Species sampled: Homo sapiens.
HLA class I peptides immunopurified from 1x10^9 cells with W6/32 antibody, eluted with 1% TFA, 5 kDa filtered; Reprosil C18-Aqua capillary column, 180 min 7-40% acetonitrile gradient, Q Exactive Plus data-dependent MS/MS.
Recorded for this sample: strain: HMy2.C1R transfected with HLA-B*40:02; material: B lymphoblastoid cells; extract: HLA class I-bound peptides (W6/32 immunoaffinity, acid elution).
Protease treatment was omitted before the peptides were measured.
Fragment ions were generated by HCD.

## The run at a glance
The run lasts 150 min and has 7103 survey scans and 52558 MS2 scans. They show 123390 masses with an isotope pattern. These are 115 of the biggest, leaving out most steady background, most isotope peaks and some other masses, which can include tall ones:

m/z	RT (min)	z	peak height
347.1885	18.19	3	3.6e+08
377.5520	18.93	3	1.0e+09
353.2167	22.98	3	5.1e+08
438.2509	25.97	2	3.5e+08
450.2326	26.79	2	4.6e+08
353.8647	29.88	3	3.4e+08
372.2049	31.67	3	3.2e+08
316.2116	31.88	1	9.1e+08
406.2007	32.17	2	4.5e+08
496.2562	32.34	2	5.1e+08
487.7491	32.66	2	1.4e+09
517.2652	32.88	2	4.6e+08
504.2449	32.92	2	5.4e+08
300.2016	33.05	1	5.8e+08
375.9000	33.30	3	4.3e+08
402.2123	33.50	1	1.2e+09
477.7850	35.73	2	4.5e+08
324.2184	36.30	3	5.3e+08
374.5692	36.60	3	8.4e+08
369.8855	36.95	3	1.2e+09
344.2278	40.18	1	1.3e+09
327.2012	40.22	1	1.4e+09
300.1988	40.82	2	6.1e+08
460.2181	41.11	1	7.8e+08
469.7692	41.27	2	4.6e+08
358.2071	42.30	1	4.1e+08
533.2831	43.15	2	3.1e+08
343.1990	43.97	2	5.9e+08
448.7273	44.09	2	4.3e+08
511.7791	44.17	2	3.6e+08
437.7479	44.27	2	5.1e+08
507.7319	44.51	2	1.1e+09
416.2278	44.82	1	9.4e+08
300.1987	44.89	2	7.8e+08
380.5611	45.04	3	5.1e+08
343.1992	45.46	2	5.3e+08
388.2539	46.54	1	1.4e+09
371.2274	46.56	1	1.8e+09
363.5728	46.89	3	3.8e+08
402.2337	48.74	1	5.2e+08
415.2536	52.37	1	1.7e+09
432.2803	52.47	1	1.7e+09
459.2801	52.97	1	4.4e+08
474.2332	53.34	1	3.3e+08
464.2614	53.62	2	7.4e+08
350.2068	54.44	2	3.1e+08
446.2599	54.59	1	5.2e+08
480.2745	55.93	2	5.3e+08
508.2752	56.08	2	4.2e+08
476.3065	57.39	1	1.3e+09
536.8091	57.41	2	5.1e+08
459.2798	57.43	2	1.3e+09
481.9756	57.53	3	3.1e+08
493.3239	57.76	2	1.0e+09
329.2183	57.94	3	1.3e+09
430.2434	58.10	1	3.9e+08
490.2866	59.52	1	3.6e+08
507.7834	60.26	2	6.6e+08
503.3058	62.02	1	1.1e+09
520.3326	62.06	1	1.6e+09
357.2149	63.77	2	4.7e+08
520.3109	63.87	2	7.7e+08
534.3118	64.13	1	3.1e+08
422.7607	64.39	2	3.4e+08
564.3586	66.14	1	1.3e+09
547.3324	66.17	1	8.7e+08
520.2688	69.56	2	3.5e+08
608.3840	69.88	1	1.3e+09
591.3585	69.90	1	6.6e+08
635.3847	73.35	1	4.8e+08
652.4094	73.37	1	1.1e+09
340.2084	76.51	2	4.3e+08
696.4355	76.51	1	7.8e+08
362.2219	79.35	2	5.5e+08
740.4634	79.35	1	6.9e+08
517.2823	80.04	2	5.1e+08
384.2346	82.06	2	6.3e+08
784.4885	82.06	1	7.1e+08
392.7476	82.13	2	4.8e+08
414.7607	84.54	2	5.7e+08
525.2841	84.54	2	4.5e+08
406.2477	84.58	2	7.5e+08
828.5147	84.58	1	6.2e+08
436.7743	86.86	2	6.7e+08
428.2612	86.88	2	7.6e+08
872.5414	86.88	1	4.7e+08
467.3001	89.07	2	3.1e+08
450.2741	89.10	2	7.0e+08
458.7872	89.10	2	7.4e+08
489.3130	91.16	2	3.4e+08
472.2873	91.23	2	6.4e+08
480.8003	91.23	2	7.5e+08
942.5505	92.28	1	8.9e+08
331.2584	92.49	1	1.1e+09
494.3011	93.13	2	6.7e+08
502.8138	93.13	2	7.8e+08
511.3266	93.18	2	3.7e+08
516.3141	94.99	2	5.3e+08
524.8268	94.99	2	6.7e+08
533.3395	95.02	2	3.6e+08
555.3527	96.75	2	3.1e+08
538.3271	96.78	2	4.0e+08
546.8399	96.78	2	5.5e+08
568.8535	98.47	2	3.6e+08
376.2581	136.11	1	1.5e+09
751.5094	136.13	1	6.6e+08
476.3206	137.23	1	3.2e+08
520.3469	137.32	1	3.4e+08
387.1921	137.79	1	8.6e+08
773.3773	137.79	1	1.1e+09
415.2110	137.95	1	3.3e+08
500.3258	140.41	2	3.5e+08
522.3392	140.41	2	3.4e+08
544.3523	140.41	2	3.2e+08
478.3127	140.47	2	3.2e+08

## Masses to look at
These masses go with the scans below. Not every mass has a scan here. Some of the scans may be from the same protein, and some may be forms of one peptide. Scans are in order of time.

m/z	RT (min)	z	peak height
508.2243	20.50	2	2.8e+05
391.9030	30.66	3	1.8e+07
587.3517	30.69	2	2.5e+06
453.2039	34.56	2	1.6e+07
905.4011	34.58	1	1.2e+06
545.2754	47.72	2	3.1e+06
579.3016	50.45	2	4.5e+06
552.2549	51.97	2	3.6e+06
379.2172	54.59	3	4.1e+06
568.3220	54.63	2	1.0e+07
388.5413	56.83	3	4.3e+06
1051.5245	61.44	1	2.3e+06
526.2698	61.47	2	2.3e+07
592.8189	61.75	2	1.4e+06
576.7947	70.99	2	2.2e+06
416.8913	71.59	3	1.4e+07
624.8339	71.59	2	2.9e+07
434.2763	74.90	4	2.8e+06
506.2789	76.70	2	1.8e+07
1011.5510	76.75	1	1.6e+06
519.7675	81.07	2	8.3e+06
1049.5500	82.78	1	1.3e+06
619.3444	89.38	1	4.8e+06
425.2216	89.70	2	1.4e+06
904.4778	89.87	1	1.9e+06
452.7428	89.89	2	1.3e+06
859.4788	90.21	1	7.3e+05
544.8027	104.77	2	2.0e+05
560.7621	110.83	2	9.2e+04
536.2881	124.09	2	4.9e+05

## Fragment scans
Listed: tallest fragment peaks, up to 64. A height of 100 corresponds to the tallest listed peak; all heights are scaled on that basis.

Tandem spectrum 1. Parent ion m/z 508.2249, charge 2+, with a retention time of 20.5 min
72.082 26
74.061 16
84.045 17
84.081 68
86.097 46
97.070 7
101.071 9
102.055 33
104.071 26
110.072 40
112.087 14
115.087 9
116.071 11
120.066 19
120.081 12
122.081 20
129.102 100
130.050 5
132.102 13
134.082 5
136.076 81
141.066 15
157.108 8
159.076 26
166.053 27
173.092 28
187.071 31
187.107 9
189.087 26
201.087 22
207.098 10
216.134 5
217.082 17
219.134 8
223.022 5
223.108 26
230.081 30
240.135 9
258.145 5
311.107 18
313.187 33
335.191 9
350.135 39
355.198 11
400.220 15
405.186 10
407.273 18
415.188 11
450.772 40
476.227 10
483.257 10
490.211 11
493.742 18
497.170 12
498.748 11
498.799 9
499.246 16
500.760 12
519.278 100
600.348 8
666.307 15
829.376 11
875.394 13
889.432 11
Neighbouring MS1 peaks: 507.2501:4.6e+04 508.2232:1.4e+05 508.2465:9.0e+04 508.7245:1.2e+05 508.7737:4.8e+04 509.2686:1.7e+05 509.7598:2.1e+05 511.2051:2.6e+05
Assignment: GEYM(ox)PSKST [secure, 99%]
Identified fragments: [(519.278, "y5"), (136.076, "Y immonium"), (84.081, "K-NH3 immonium"), (350.135, "b3"), (313.187, "int. PSK"), (102.055, "y1-H2O"), (187.071, "b2"), (159.076, "a2"), (189.087, "y2-H2O"), (120.066, "y1"), (84.045, "E-H2O immonium"), (74.061, "T immonium"), (666.307, "y6"), (400.220, "int. PSKS"), (497.170, "b4"), (415.188, "y7++"), (829.376, "y7"), (207.098, "y2"), (476.227, "precursor-CH4SO++"), (335.191, "y3")]

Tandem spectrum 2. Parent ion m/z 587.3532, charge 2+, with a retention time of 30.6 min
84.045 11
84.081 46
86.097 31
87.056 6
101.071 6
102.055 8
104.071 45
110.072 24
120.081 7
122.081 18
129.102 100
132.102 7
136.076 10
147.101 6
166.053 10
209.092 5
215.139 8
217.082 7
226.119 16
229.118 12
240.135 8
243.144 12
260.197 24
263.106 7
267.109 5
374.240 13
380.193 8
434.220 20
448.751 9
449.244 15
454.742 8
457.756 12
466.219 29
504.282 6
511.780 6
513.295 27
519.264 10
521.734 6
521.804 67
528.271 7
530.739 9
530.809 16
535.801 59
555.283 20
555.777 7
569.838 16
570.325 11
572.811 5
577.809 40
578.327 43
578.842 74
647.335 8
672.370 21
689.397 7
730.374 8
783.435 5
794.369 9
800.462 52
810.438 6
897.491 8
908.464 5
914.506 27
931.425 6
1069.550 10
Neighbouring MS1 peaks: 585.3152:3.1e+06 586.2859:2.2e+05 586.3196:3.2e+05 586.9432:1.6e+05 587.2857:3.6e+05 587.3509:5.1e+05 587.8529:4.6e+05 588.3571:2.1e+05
Assignment: REVSSLKNKL [probable, 90%]
Identified fragments: [(578.842, "precursor-NH3++"), (521.804, "b9++"), (800.462, "b7"), (84.081, "K-NH3 immonium"), (86.097, "L/I immonium"), (513.295, "b9-NH3++"), (914.506, "b8"), (260.197, "y2"), (672.370, "b6"), (449.244, "b8-NH3++"), (374.240, "y3"), (457.756, "b8++"), (84.045, "E-H2O immonium"), (448.751, "b8-H2O++"), (102.055, "E immonium"), (132.102, "y1"), (87.056, "N immonium"), (783.435, "b7-NH3")]

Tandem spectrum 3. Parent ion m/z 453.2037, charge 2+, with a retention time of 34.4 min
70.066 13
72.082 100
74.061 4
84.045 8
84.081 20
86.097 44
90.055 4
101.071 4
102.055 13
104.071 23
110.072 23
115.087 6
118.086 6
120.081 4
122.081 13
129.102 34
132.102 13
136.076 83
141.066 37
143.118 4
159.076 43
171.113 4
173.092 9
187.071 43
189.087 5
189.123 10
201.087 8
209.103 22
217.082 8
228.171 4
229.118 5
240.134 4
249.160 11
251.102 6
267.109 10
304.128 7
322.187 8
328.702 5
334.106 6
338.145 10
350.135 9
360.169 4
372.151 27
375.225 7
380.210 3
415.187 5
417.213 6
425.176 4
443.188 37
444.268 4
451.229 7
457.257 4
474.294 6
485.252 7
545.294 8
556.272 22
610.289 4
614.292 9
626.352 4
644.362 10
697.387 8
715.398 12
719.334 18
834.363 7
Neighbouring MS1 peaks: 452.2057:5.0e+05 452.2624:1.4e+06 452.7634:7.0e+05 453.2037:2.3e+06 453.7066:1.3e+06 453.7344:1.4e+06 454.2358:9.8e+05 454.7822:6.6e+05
Assignment: ADYLAHES [secure, 98%]
Identified fragments: [(136.076, "Y immonium"), (86.097, "L/I immonium"), (187.071, "b2"), (159.076, "a2"), (443.188, "y4"), (372.151, "y3"), (110.072, "H immonium"), (556.272, "y5"), (209.103, "int. AH"), (719.334, "y6"), (102.055, "E immonium"), (338.145, "int. AHE"), (267.109, "int. HE"), (350.135, "b3"), (217.082, "y2-H2O"), (322.187, "int. LAH"), (84.045, "E-H2O immonium"), (485.252, "int. YLAH"), (451.229, "int. LAHE"), (834.363, "y7"), (425.176, "y4-H2O"), (360.169, "y6++")]

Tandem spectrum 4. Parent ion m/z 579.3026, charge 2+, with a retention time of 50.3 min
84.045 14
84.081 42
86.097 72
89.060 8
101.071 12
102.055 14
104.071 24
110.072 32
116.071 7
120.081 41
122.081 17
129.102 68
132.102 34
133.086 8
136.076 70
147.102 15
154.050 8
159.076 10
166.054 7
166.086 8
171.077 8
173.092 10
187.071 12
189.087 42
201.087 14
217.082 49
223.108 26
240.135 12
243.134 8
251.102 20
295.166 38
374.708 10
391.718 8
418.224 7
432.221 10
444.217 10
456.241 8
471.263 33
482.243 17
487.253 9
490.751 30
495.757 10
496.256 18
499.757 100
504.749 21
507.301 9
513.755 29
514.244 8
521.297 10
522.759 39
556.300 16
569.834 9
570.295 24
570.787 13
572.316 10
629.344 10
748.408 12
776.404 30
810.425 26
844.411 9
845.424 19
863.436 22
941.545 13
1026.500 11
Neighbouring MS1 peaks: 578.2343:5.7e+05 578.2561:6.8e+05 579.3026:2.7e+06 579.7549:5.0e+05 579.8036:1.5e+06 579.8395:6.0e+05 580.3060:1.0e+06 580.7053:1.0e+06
Assignment: SEARKGFSYL [secure, 99%]
Identified fragments: [(86.097, "L/I immonium"), (136.076, "Y immonium"), (217.082, "b2"), (84.081, "K-NH3 immonium"), (189.087, "a2"), (120.081, "F immonium"), (295.166, "y2"), (132.102, "y1"), (471.263, "y8++"), (776.404, "b7"), (513.755, "b9++"), (223.108, "int. SY-CO"), (570.295, "precursor-H2O++"), (863.436, "b8"), (504.749, "b9-H2O++"), (251.102, "int. SY"), (845.424, "b8-H2O"), (201.087, "int. EA"), (84.045, "E-H2O immonium"), (102.055, "E immonium"), (570.787, "precursor-NH3++"), (748.408, "a7"), (1026.500, "b9"), (432.221, "b8++"), (572.316, "b5"), (173.092, "int. EA-CO"), (444.217, "b4")]

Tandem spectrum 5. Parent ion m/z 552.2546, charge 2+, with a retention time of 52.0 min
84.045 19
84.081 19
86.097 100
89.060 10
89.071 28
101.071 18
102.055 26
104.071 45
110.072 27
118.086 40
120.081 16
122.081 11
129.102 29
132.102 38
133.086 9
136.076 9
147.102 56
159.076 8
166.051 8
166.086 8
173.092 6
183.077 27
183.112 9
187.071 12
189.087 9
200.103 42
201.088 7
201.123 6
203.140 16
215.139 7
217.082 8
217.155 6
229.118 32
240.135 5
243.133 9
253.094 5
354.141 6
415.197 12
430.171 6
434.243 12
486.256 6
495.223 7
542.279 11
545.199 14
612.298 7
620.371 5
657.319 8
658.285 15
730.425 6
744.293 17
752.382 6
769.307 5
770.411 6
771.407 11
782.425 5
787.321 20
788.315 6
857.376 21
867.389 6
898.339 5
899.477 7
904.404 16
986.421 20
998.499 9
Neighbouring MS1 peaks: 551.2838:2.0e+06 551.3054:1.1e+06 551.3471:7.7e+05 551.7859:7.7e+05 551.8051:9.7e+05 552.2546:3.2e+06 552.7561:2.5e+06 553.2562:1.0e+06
Assignment: AQYEHDLEV [probable, 85%]
Identified fragments: [(86.097, "L/I immonium"), (200.103, "b2"), (118.086, "y1"), (229.118, "y2-H2O"), (183.077, "b2-NH3"), (110.072, "H immonium"), (102.055, "E immonium"), (857.376, "b7"), (986.421, "b8"), (84.045, "E-H2O immonium"), (101.071, "Q immonium"), (744.293, "b6"), (904.404, "y7"), (545.199, "int. YEHD"), (136.076, "Y immonium"), (495.223, "int. EHDL"), (612.298, "y5"), (430.171, "int. YEH")]

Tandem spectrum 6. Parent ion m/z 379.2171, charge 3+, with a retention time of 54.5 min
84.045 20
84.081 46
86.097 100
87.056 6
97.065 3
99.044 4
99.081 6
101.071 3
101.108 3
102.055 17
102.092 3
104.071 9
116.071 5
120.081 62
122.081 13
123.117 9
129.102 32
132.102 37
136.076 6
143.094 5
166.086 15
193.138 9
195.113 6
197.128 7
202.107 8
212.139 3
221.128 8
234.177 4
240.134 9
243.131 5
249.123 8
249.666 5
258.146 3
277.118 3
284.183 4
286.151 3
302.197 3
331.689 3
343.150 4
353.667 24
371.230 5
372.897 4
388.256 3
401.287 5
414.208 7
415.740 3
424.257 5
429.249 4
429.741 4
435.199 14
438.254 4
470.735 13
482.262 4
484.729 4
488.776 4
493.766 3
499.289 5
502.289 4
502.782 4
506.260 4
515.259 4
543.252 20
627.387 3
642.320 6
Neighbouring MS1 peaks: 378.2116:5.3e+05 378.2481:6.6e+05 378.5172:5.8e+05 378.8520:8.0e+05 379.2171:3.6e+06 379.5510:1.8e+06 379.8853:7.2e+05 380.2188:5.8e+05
Assignment: KELQKTFEI [secure, 99%]
Identified fragments: [(86.097, "L/I immonium"), (120.081, "F immonium"), (84.081, "K-NH3 immonium"), (132.102, "y1"), (84.045, "E-H2O immonium"), (102.055, "E immonium"), (240.134, "b2-H2O"), (371.230, "b3"), (499.289, "b4"), (506.260, "int. KTFE"), (482.262, "b4-NH3"), (429.741, "b7-NH3++"), (438.254, "b7++"), (429.249, "b7-H2O++"), (101.071, "Q immonium"), (258.146, "b2"), (493.766, "b8-H2O++"), (627.387, "b5"), (101.108, "a1")]

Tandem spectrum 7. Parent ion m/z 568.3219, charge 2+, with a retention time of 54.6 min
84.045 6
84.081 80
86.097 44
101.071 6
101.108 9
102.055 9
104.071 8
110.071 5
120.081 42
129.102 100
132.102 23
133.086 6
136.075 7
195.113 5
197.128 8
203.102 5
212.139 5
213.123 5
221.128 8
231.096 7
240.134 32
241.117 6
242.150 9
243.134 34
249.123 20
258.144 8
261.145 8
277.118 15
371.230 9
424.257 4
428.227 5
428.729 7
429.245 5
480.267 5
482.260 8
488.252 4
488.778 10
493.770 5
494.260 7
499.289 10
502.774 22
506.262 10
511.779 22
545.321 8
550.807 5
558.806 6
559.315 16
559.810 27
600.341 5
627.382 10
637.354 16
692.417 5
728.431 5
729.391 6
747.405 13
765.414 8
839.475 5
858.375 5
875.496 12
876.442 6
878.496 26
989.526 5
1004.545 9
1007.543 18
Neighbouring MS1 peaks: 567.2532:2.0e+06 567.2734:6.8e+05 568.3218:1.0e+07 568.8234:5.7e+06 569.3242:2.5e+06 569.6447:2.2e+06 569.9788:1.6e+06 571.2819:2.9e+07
The same neutral mass as scan 6, at another charge and at about the same time. Shared peaks include scan 6's b2, b3, b4, b5 and y1.
Assignment: KELQKTFEI [secure, 99%]
Identified fragments: [(84.081, "K-NH3 immonium"), (86.097, "L/I immonium"), (120.081, "F immonium"), (243.134, "y2-H2O"), (240.134, "b2-H2O"), (559.810, "precursor-NH3++"), (878.496, "y7"), (132.102, "y1"), (502.774, "b8++"), (249.123, "int. TF"), (1007.543, "y8"), (559.315, "precursor-H2O++"), (637.354, "y5"), (277.118, "int. FE"), (747.405, "y6-H2O"), (875.496, "b7"), (627.382, "b5"), (506.262, "int. KTFE"), (499.289, "b4"), (1004.545, "b8"), (102.055, "E immonium"), (371.230, "b3"), (242.150, "int. LQ"), (101.108, "a1"), (482.260, "b4-NH3"), (765.414, "y6"), (221.128, "int. TF-CO"), (258.144, "b2"), (261.145, "y2"), (494.260, "b8-NH3++"), (101.071, "Q immonium"), (84.045, "E-H2O immonium"), (241.117, "b2-NH3"), (493.770, "b8-H2O++"), (728.431, "b6"), (989.526, "y8-H2O"), (429.245, "b7-H2O++")]

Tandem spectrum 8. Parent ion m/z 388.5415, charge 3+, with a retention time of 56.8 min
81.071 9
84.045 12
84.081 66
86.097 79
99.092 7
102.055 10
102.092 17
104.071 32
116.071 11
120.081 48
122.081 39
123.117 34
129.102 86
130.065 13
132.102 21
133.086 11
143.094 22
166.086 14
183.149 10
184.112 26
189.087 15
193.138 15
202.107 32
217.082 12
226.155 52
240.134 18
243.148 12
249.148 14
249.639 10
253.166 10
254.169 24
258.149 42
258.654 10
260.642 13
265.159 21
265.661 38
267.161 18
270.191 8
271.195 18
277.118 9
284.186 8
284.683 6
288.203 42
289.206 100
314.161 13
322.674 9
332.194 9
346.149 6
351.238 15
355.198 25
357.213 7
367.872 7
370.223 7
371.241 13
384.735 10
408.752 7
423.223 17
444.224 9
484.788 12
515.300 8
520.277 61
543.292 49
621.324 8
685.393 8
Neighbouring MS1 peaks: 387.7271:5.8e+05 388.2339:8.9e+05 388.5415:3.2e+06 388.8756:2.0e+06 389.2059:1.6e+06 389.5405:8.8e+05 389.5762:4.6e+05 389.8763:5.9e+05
Assignment: KEWVTPKEF [secure, 99%]
Identified fragments: [(84.081, "K-NH3 immonium"), (520.277, "y4"), (543.292, "b4"), (120.081, "F immonium"), (355.198, "int. PKE"), (240.134, "b2-H2O"), (423.223, "y3"), (166.086, "y1"), (314.161, "b5-NH3++"), (260.642, "y4++"), (84.045, "E-H2O immonium"), (102.055, "E immonium"), (322.674, "b5++"), (444.224, "b3"), (277.118, "y2-H2O"), (515.300, "a4"), (621.324, "y5")]

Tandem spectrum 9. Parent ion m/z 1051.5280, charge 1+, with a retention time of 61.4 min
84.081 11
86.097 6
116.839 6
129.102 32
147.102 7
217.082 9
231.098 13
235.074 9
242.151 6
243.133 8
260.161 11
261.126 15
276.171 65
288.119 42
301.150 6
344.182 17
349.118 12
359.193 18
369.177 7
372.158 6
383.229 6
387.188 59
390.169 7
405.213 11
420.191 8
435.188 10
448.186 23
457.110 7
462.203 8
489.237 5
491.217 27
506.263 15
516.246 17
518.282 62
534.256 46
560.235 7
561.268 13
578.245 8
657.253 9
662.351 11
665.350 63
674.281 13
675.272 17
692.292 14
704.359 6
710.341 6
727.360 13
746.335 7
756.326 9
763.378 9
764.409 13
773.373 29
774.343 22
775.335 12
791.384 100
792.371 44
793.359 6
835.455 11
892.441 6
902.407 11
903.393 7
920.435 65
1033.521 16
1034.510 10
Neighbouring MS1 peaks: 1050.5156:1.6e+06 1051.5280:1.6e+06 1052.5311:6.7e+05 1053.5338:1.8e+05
Assignment: SEAVFKEEL [secure, 99%]
Identified fragments: [(276.171, "int. FK"), (920.435, "b8"), (665.350, "y5"), (518.282, "y4"), (387.188, "b4"), (534.256, "b5"), (288.119, "b3"), (359.193, "a4"), (516.246, "b5-H2O"), (1033.521, "precursor-H2O"), (506.263, "a5"), (662.351, "b6"), (405.213, "int. FKE"), (835.455, "y7"), (84.081, "K-NH3 immonium"), (1034.510, "precursor-NH3"), (217.082, "b2"), (243.133, "y2-H2O"), (369.177, "b4-H2O"), (86.097, "L/I immonium"), (892.441, "a8")]
Probably mixed in: TEIM(ox)SNVQL, 1+, precursor 1050.51. Ions: b2 231.098, y2 260.161, b3 344.182, b4 491.217, b5 578.245, b6 692.292

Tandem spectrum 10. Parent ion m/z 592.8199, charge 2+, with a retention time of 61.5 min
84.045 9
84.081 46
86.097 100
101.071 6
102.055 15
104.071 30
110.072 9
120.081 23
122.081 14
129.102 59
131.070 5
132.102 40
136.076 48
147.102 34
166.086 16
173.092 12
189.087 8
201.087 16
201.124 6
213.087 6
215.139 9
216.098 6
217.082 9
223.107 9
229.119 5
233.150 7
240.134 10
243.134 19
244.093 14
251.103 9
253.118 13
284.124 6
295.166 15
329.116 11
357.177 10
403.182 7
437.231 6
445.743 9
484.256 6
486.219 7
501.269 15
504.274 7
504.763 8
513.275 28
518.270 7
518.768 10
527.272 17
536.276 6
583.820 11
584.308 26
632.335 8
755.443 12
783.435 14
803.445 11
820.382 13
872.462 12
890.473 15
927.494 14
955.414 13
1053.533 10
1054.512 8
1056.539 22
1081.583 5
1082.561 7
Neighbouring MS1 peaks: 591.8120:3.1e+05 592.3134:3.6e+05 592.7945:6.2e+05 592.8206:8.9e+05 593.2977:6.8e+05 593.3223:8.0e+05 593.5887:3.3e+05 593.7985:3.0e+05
Assignment: KEFREISYL [secure, 99%]
Identified fragments: [(86.097, "L/I immonium"), (136.076, "Y immonium"), (84.081, "K-NH3 immonium"), (132.102, "y1"), (584.308, "precursor-NH3++"), (120.081, "F immonium"), (1056.539, "y8"), (243.134, "int. EI"), (527.272, "b8++"), (295.166, "y2"), (890.473, "b7"), (102.055, "E immonium"), (927.494, "y7"), (872.462, "b7-H2O"), (583.820, "precursor-H2O++"), (803.445, "b6"), (1053.533, "b8"), (240.134, "b2-H2O"), (445.743, "b7++"), (215.139, "int. EI-CO"), (84.045, "E-H2O immonium"), (251.103, "int. SY"), (223.107, "int. SY-CO"), (518.270, "b8-H2O++"), (201.124, "int. IS"), (437.231, "b7-NH3++")]

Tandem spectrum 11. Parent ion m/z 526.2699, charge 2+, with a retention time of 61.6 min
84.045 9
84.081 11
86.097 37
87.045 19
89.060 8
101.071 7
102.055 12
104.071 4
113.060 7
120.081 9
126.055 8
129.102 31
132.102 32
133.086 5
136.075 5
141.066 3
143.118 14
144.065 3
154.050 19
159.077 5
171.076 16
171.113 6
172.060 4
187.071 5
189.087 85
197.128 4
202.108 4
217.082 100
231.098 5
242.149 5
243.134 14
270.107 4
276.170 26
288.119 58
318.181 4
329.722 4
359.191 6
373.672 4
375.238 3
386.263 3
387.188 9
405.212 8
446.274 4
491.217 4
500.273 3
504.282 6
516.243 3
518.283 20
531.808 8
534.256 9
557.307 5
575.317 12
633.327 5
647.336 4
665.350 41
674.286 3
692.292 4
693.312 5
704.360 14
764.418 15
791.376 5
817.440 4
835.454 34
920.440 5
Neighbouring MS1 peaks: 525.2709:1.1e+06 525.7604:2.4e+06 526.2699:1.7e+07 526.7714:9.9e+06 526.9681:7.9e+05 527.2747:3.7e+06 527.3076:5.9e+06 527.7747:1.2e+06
The same neutral mass as scan 9, in a different charge state and at about the same time. Recurring here: that scan's b2, b3, b4, b5, b8, y4, y5 and y7.
Assignment: SEAVFKEEL [secure, 99%]
Identified fragments: [(217.082, "b2"), (189.087, "a2"), (288.119, "b3"), (665.350, "y5"), (86.097, "L/I immonium"), (835.454, "y7"), (132.102, "y1"), (276.170, "int. FK"), (518.283, "y4"), (764.418, "y6"), (243.134, "y2-H2O"), (143.118, "int. AV-CO"), (102.055, "E immonium"), (84.081, "K-NH3 immonium"), (84.045, "E-H2O immonium"), (120.081, "F immonium"), (534.256, "b5"), (387.188, "b4"), (405.212, "int. FKE"), (359.191, "a4"), (171.113, "int. AV"), (504.282, "int. VFKE"), (920.440, "b8"), (318.181, "int. AVF"), (270.107, "b3-H2O"), (817.440, "y7-H2O"), (647.336, "y5-H2O"), (446.274, "int. AVFK"), (375.238, "int. VFK"), (500.273, "y4-H2O"), (516.243, "b5-H2O")]

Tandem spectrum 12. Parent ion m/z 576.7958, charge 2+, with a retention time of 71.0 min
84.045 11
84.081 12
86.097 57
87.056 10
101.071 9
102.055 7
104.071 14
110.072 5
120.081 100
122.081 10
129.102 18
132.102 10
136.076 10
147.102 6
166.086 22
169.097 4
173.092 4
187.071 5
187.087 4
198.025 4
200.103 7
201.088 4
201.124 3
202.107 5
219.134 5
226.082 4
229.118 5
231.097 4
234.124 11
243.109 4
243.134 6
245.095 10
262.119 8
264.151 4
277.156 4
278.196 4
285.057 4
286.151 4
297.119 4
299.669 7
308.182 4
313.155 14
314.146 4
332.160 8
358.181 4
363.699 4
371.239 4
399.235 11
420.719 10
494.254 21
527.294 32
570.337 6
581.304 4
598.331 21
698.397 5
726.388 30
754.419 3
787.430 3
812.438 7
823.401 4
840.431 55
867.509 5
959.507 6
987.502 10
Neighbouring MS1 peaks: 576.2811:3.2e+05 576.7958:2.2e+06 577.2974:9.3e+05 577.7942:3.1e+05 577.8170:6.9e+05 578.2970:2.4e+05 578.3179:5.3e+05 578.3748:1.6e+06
Assignment: REIQAQNFF [secure, 99%]
Identified fragments: [(120.081, "F immonium"), (86.097, "L/I immonium"), (840.431, "b7"), (527.294, "b4"), (726.388, "b6"), (166.086, "y1"), (598.331, "b5"), (494.254, "b8++"), (313.155, "y2"), (399.235, "b3"), (234.124, "int. NF-CO"), (84.045, "E-H2O immonium"), (87.056, "N immonium"), (987.502, "b8"), (420.719, "b7++"), (101.071, "Q immonium"), (262.119, "int. NF"), (200.103, "int. QA"), (299.669, "b5++"), (102.055, "E immonium"), (812.438, "a7"), (959.507, "a8"), (243.134, "int. EI"), (570.337, "a5"), (698.397, "a6"), (823.401, "b7-NH3"), (371.239, "a3"), (264.151, "b4++"), (363.699, "b6++"), (286.151, "b2"), (314.146, "int. AQN"), (581.304, "b5-NH3"), (243.109, "int. QN")]

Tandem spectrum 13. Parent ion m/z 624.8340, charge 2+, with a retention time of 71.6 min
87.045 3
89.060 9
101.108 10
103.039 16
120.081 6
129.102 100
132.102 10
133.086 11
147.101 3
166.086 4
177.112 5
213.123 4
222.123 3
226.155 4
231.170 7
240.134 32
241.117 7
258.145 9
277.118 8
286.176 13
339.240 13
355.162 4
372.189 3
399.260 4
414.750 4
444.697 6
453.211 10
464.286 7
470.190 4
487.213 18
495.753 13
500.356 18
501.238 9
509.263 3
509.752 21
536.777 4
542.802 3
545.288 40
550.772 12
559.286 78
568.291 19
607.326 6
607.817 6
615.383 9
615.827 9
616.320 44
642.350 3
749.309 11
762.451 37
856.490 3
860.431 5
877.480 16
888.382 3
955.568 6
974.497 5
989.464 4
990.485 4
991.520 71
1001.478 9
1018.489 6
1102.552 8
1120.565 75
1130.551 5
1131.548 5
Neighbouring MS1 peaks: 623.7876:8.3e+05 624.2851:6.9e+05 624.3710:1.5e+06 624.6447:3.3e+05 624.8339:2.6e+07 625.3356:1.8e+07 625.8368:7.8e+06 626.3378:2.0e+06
Assignment: KENDFDRLVL [secure, 99%]
Identified fragments: [(559.286, "b9++"), (1120.565, "y9"), (991.520, "y8"), (616.320, "precursor-NH3++"), (762.451, "y6"), (240.134, "b2-H2O"), (509.752, "b8++"), (487.213, "b4"), (500.356, "y4"), (877.480, "y7"), (550.772, "b9-NH3++"), (749.309, "b6"), (132.102, "y1"), (101.108, "a1"), (453.211, "b7++"), (501.238, "b8-NH3++"), (615.827, "precursor-H2O++"), (1001.478, "b8-NH3"), (258.145, "b2"), (615.383, "y5"), (1102.552, "y9-H2O"), (241.117, "b2-NH3"), (231.170, "y2"), (444.697, "b7-NH3++"), (120.081, "F immonium"), (1018.489, "b8"), (974.497, "y8-NH3"), (355.162, "b3-NH3"), (470.190, "b4-NH3"), (888.382, "b7-NH3"), (372.189, "b3")]

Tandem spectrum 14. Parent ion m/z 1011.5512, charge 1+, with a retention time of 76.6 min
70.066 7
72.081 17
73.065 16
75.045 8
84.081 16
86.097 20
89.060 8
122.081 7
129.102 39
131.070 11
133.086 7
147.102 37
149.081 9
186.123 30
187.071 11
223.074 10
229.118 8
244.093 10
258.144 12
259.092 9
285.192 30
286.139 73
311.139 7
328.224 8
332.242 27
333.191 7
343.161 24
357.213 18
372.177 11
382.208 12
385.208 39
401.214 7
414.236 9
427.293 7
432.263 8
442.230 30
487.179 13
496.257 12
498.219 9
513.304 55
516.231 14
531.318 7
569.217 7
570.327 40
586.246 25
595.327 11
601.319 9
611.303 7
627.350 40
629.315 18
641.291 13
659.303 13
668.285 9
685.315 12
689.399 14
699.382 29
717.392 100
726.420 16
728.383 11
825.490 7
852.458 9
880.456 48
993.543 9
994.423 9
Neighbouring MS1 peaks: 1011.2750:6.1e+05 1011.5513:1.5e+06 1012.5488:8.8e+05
Assignment: GEVVGKFYL [secure, 99%]
Identified fragments: [(717.392, "b7"), (286.139, "b3"), (880.456, "b8"), (627.350, "y5"), (570.327, "b6"), (385.208, "b4"), (186.123, "int. GK"), (442.230, "b5"), (285.192, "int. VGK"), (699.382, "b7-H2O"), (86.097, "L/I immonium"), (357.213, "a4"), (72.081, "V immonium"), (726.420, "y6"), (84.081, "K-NH3 immonium"), (689.399, "a7"), (258.144, "a3"), (496.257, "int. GKFY"), (187.071, "b2"), (993.543, "precursor-H2O"), (852.458, "a8"), (414.236, "a5"), (229.118, "int. EV"), (432.263, "int. VGKF"), (311.139, "int. FY"), (825.490, "y7"), (333.191, "int. GKF")]

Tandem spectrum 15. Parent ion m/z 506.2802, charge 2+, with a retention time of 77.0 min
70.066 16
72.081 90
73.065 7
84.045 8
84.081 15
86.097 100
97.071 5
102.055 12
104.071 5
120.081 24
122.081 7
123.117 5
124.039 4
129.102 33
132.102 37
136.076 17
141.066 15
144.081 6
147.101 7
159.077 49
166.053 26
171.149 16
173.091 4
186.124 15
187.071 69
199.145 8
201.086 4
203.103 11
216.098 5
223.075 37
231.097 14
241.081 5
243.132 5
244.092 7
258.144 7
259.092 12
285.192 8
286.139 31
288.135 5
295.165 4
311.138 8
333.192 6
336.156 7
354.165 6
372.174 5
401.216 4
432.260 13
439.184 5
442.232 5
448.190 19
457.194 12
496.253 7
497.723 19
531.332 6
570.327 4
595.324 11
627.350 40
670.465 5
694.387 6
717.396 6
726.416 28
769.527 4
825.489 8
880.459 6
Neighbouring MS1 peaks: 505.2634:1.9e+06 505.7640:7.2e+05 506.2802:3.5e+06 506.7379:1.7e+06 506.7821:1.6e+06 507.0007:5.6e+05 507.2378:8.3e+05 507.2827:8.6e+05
The same neutral mass as scan 14, at another charge and at about the same time. Recurring here: scan 14's b3, b5, b6, b7, b8, y5, y6 and y7.
Assignment: GEVVGKFYL [secure, 99%]
Identified fragments: [(86.097, "L/I immonium"), (72.081, "V immonium"), (187.071, "b2"), (159.077, "a2"), (627.350, "y5"), (132.102, "y1"), (286.139, "b3"), (726.416, "y6"), (120.081, "F immonium"), (136.076, "Y immonium"), (171.149, "int. VV-CO"), (84.081, "K-NH3 immonium"), (186.124, "int. GK"), (432.260, "int. VGKF"), (102.055, "E immonium"), (84.045, "E-H2O immonium"), (199.145, "int. VV"), (285.192, "int. VGK"), (825.489, "y7"), (311.138, "int. FY"), (258.144, "a3"), (496.253, "int. GKFY"), (717.396, "b7"), (880.459, "b8"), (333.192, "int. GKF"), (442.232, "b5"), (570.327, "b6"), (295.165, "y2")]

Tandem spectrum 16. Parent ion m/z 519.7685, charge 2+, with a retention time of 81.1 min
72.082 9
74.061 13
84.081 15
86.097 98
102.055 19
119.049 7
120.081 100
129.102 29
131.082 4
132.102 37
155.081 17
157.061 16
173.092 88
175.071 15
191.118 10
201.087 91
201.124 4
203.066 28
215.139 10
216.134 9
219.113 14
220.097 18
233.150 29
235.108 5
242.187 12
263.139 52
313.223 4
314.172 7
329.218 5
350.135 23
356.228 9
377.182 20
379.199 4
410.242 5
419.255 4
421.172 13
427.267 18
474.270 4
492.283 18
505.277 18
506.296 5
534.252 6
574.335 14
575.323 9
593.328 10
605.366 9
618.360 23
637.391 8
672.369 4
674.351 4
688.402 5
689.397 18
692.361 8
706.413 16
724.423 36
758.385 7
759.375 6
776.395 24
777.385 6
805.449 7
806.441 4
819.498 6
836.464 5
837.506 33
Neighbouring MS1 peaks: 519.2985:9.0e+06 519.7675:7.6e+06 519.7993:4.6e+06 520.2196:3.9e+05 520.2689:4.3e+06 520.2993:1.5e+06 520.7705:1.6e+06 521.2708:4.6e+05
Assignment: SDFALKNPF [secure, 99%]
Identified fragments: [(120.081, "F immonium"), (86.097, "L/I immonium"), (263.139, "y2"), (203.066, "b2"), (776.395, "b7"), (350.135, "b3"), (618.360, "y5"), (377.182, "y3"), (689.397, "y6"), (427.267, "int. ALKN"), (505.277, "y4"), (175.071, "a2"), (84.081, "K-NH3 immonium"), (421.172, "b4"), (356.228, "int. LKN"), (758.385, "b7-H2O"), (534.252, "b5"), (836.464, "y7"), (672.369, "y6-NH3"), (313.223, "int. ALK")]
Probably mixed in: AEISKYLTL, 2+, precursor 519.30. Ions: y1 132.102, b2 201.087, y2 233.150, b3 314.172, y5 637.391, b6 692.361, y6 724.423, b7 805.449, y7 837.506

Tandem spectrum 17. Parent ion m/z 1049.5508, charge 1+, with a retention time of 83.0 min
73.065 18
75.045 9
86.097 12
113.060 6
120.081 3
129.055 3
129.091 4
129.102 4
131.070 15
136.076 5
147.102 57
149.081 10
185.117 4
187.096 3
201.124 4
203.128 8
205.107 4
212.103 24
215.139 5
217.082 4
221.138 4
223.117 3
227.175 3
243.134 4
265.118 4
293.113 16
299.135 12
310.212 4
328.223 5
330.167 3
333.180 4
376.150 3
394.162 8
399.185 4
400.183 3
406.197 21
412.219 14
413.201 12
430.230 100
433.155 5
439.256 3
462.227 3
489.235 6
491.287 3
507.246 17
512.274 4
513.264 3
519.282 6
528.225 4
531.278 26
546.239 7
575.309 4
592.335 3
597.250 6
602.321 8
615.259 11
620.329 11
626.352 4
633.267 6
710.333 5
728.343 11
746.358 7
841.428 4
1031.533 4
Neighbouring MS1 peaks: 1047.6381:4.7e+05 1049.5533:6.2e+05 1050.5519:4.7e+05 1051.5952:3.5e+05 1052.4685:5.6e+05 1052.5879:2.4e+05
Assignment: YEILTPNSI [secure, 99%]
Identified fragments: [(430.230, "y4"), (531.278, "y5"), (212.103, "int. PN"), (406.197, "b3"), (293.113, "b2"), (412.219, "y4-H2O"), (413.201, "y4-NH3"), (86.097, "L/I immonium"), (299.135, "int. PNS"), (620.329, "b5"), (602.321, "b5-H2O"), (519.282, "b4"), (215.139, "int. LT"), (136.076, "Y immonium"), (328.223, "int. ILT"), (333.180, "y3"), (1031.533, "precursor-H2O"), (310.212, "int. ILT-H2O"), (265.118, "a2"), (201.124, "y2-H2O"), (626.352, "y6-H2O"), (243.134, "int. EI"), (227.175, "int. IL"), (513.264, "y5-H2O"), (592.335, "a5"), (491.287, "a4"), (400.183, "int. TPNS")]

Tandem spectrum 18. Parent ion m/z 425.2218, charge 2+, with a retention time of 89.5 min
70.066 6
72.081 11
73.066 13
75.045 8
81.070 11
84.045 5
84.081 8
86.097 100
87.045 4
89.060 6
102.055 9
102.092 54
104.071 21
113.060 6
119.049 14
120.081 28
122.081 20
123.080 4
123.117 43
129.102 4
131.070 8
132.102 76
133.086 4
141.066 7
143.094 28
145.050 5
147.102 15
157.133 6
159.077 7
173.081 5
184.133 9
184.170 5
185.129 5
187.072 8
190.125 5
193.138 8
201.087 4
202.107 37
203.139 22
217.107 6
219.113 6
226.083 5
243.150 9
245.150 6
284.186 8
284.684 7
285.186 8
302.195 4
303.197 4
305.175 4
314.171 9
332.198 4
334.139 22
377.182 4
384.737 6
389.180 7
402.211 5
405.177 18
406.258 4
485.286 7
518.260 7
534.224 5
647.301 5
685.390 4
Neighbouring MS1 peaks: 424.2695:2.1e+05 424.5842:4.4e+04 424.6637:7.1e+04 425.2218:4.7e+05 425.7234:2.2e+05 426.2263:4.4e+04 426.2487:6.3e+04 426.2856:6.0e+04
Assignment: ADFAIEAL [favoured, 65%]; alternatively ADFALEAL [outside chance, 30%]
Identified fragments for the first candidate: [(86.097, "L/I immonium"), (132.102, "y1"), (120.081, "F immonium"), (334.139, "b3"), (203.139, "y2"), (405.177, "b4"), (102.055, "E immonium"), (314.171, "y3-H2O"), (187.072, "b2"), (159.077, "a2"), (518.260, "b5"), (185.129, "y2-H2O"), (84.045, "E-H2O immonium"), (647.301, "b6"), (377.182, "a4"), (332.198, "int. FAI")]

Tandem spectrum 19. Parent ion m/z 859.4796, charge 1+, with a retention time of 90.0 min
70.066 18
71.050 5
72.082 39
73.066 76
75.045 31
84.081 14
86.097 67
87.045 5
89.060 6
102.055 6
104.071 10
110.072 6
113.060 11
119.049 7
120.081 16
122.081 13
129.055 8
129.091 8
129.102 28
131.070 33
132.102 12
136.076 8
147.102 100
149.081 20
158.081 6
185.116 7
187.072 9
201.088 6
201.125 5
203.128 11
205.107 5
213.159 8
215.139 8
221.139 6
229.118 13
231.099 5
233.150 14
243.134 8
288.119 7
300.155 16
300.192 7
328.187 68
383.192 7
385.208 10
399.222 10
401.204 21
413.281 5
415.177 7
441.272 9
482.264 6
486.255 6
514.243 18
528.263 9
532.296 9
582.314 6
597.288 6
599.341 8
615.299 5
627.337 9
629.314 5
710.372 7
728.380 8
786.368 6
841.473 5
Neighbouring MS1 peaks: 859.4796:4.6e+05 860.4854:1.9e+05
Assignment: IDVLGETL [favoured, 80%]; alternatively LVDALDTL [outside chance, 5%]
Identified fragments for the first candidate: [(328.187, "b3"), (86.097, "L/I immonium"), (72.082, "V immonium"), (401.204, "y4-H2O"), (300.155, "int. LGE"), (233.150, "y2"), (229.118, "b2"), (132.102, "y1"), (385.208, "int. DVLG"), (399.222, "int. VLGE"), (627.337, "b6"), (532.296, "y5"), (441.272, "b4"), (215.139, "y2-H2O"), (599.341, "a6"), (728.380, "b7"), (288.119, "int. GET"), (300.192, "a3"), (710.372, "b7-H2O"), (102.055, "E immonium"), (841.473, "precursor-H2O"), (201.125, "a2")]

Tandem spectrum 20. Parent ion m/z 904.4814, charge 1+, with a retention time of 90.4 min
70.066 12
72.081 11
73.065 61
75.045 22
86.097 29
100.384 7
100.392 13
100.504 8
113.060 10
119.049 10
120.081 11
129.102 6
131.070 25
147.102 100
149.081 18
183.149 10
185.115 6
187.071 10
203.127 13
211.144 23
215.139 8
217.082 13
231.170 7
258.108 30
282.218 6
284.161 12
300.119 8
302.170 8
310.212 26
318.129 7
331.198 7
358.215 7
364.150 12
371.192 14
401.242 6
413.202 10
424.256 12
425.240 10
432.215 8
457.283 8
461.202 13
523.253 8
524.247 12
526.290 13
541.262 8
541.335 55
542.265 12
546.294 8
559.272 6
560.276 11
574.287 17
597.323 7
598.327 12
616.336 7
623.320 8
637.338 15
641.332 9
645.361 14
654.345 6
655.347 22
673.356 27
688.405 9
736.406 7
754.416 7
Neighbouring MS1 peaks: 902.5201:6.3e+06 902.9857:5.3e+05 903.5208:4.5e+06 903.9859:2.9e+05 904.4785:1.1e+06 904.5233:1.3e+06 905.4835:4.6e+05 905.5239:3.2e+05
Assignment: SEFPLVNV [probable, 90%]
Identified fragments: [(541.335, "y5"), (86.097, "L/I immonium"), (673.356, "b6"), (310.212, "int. PLV"), (655.347, "b6-H2O"), (574.287, "b5"), (645.361, "a6"), (461.202, "b4"), (217.082, "b2"), (424.256, "int. PLVN"), (70.066, "P immonium"), (364.150, "b3"), (72.081, "V immonium"), (120.081, "F immonium"), (688.405, "y6"), (457.283, "int. FPLV"), (546.294, "a5"), (331.198, "y3"), (358.215, "int. FPL")]

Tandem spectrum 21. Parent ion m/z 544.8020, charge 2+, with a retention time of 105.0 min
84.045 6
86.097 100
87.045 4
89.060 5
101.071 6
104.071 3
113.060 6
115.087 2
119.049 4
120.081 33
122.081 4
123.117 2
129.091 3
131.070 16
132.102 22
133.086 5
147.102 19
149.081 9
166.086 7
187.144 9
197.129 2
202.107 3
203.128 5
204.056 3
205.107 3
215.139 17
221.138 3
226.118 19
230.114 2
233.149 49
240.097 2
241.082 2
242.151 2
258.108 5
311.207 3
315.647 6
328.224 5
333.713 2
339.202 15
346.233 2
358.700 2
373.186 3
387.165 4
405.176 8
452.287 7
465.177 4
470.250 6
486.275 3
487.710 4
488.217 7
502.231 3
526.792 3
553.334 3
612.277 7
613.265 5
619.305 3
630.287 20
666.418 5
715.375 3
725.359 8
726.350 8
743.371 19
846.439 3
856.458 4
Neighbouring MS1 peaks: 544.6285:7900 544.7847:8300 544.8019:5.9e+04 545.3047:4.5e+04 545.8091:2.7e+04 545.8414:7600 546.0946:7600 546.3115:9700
Assignment: QEFPQILTL [secure, 99%]
Identified fragments: [(86.097, "L/I immonium"), (233.149, "y2"), (120.081, "F immonium"), (132.102, "y1"), (630.287, "b5"), (743.371, "b6"), (226.118, "int. PQ"), (215.139, "y2-H2O"), (339.202, "int. PQI"), (405.176, "b3"), (726.350, "b6-NH3"), (725.359, "b6-H2O"), (452.287, "int. PQIL"), (612.277, "b5-H2O"), (101.071, "a1"), (84.045, "E-H2O immonium"), (613.265, "b5-NH3"), (666.418, "y6-H2O"), (258.108, "b2"), (328.224, "y3-H2O"), (387.165, "b3-H2O"), (856.458, "b7"), (373.186, "int. FPQ"), (715.375, "a6"), (502.231, "b4"), (553.334, "int. PQILT"), (230.114, "a2"), (346.233, "y3"), (240.097, "b2-H2O"), (241.082, "b2-NH3"), (242.151, "int. QI")]

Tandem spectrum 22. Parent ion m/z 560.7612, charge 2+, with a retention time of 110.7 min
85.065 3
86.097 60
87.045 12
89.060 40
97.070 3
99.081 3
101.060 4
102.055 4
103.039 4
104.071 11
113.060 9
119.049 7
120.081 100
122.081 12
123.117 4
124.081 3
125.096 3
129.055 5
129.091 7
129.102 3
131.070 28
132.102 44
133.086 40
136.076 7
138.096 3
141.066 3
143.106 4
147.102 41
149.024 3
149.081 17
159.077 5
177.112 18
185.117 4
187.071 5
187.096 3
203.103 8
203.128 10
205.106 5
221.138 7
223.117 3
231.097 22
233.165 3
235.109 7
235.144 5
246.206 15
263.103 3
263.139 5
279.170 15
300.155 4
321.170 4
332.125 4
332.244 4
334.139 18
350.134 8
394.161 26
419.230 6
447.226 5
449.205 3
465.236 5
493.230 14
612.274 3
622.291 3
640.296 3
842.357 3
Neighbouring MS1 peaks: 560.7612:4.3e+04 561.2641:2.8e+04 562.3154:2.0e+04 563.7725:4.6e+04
Assignment: TEYVFSDFL [secure, 99%]
Identified fragments: [(120.081, "F immonium"), (86.097, "L/I immonium"), (132.102, "y1"), (394.161, "b3"), (231.097, "b2"), (279.170, "y2"), (493.230, "b4"), (203.103, "a2"), (350.134, "int. FSD"), (136.076, "Y immonium"), (235.109, "int. FS"), (263.139, "int. YV"), (465.236, "a4"), (235.144, "int. YV-CO"), (102.055, "E immonium"), (332.125, "int. FSD-H2O"), (263.103, "int. DF"), (842.357, "b7"), (640.296, "b5"), (449.205, "int. VFSD"), (622.291, "b5-H2O")]

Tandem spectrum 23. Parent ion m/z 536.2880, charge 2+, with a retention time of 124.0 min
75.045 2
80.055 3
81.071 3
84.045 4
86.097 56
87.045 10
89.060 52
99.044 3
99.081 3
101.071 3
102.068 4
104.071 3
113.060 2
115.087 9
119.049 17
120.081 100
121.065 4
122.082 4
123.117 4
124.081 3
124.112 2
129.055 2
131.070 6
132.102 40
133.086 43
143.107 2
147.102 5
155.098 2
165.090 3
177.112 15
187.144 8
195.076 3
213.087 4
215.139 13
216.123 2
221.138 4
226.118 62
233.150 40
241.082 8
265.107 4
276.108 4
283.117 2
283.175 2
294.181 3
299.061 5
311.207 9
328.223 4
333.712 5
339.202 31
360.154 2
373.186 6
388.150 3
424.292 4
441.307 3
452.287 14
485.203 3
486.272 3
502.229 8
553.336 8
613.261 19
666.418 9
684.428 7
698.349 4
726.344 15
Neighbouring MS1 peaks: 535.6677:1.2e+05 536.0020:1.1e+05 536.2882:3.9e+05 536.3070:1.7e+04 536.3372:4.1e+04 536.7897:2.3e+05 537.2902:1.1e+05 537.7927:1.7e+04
Relative to scan 21, the neutral mass is about 17.03 Da lighter. Recurring here: scan 21's y1 and y2. Shifted by that mass: scan 21's b2 to 241.082, b3 to 388.150, b4 to 485.203, b5 to 613.261, b6 to 726.344.
Assignment: (pyro)-QEFPQILTL [secure, 99%]
Identified fragments: [(120.081, "F immonium"), (226.118, "int. PQ"), (86.097, "L/I immonium"), (233.150, "y2"), (132.102, "y1"), (339.202, "int. PQI"), (613.261, "b5"), (726.344, "b6"), (452.287, "int. PQIL"), (215.139, "y2-H2O"), (666.418, "y6-H2O"), (502.229, "int. EFPQ"), (241.082, "b2"), (553.336, "int. PQILT"), (684.428, "y6"), (373.186, "int. FPQ"), (328.223, "y3-H2O"), (213.087, "a2"), (698.349, "a6"), (84.045, "a1"), (388.150, "b3"), (441.307, "y4-H2O"), (485.203, "b4"), (486.272, "int. FPQI"), (101.071, "Q immonium"), (360.154, "a3")]

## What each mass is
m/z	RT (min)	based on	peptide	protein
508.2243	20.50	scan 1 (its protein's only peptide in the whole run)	GEYM(ox)PSKST	ZMYM5 (rests on one peptide)
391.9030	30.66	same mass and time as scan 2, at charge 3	REVSSLKNKL	MYH9
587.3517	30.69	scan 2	REVSSLKNKL	MYH9
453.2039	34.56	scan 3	ADYLAHES	COPE
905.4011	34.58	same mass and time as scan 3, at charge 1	ADYLAHES	COPE
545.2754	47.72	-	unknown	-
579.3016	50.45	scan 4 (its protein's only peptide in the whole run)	SEARKGFSYL	UQCRFS1 (rests on one peptide)
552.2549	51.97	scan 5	AQYEHDLEV	RAN
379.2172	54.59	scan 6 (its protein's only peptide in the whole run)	KELQKTFEI	POC5 (rests on one peptide)
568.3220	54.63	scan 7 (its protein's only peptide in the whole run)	KELQKTFEI	POC5 (rests on one peptide)
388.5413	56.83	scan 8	KEWVTPKEF	PARP1
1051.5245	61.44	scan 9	SEAVFKEEL	CEP104
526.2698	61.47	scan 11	SEAVFKEEL	CEP104
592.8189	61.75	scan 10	KEFREISYL	PARP1
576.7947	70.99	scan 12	REIQAQNFF	NAGK
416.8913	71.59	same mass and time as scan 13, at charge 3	KENDFDRLVL	COPE
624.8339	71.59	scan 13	KENDFDRLVL	COPE
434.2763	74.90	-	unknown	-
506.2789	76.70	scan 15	GEVVGKFYL	THOP1
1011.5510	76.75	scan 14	GEVVGKFYL	THOP1
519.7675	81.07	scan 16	SDFALKNPF	TRAPPC4
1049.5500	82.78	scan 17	YEILTPNSI	MYH9
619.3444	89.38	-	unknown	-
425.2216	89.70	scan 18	ADFAIEAL (I or L uncertain)	MYH9 (or a close relative)
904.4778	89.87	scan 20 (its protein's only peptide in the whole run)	SEFPLVNV	ZNF148 (rests on one peptide)
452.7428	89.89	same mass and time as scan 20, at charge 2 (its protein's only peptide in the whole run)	SEFPLVNV	ZNF148 (rests on one peptide)
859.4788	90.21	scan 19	IDVLGETL (uncertain)	CEP104, if the peptide is right
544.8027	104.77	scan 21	QEFPQILTL	ERAP1
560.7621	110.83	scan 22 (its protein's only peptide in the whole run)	TEYVFSDFL	PANX1 (rests on one peptide)
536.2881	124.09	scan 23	(pyro)-QEFPQILTL	ERAP1

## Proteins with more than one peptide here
- Scans 2, 17 and 18: 3 peptides of Myosin-9 (MYH9, P35579). These scans cover residues 410-417, 721-729 and 1912-1921 of its 1960 residues. 1 of the peptides could also come from a close relative.
- Scans 3 and 13: 2 peptides of Coatomer subunit epsilon (COPE, O14579). These scans cover residues 88-95 and 293-302 of its 308 residues.
- Scans 8 and 10: 2 peptides of Poly [ADP-ribose] polymerase 1 (PARP1, P09874). These scans cover residues 331-345 of its 1014 residues.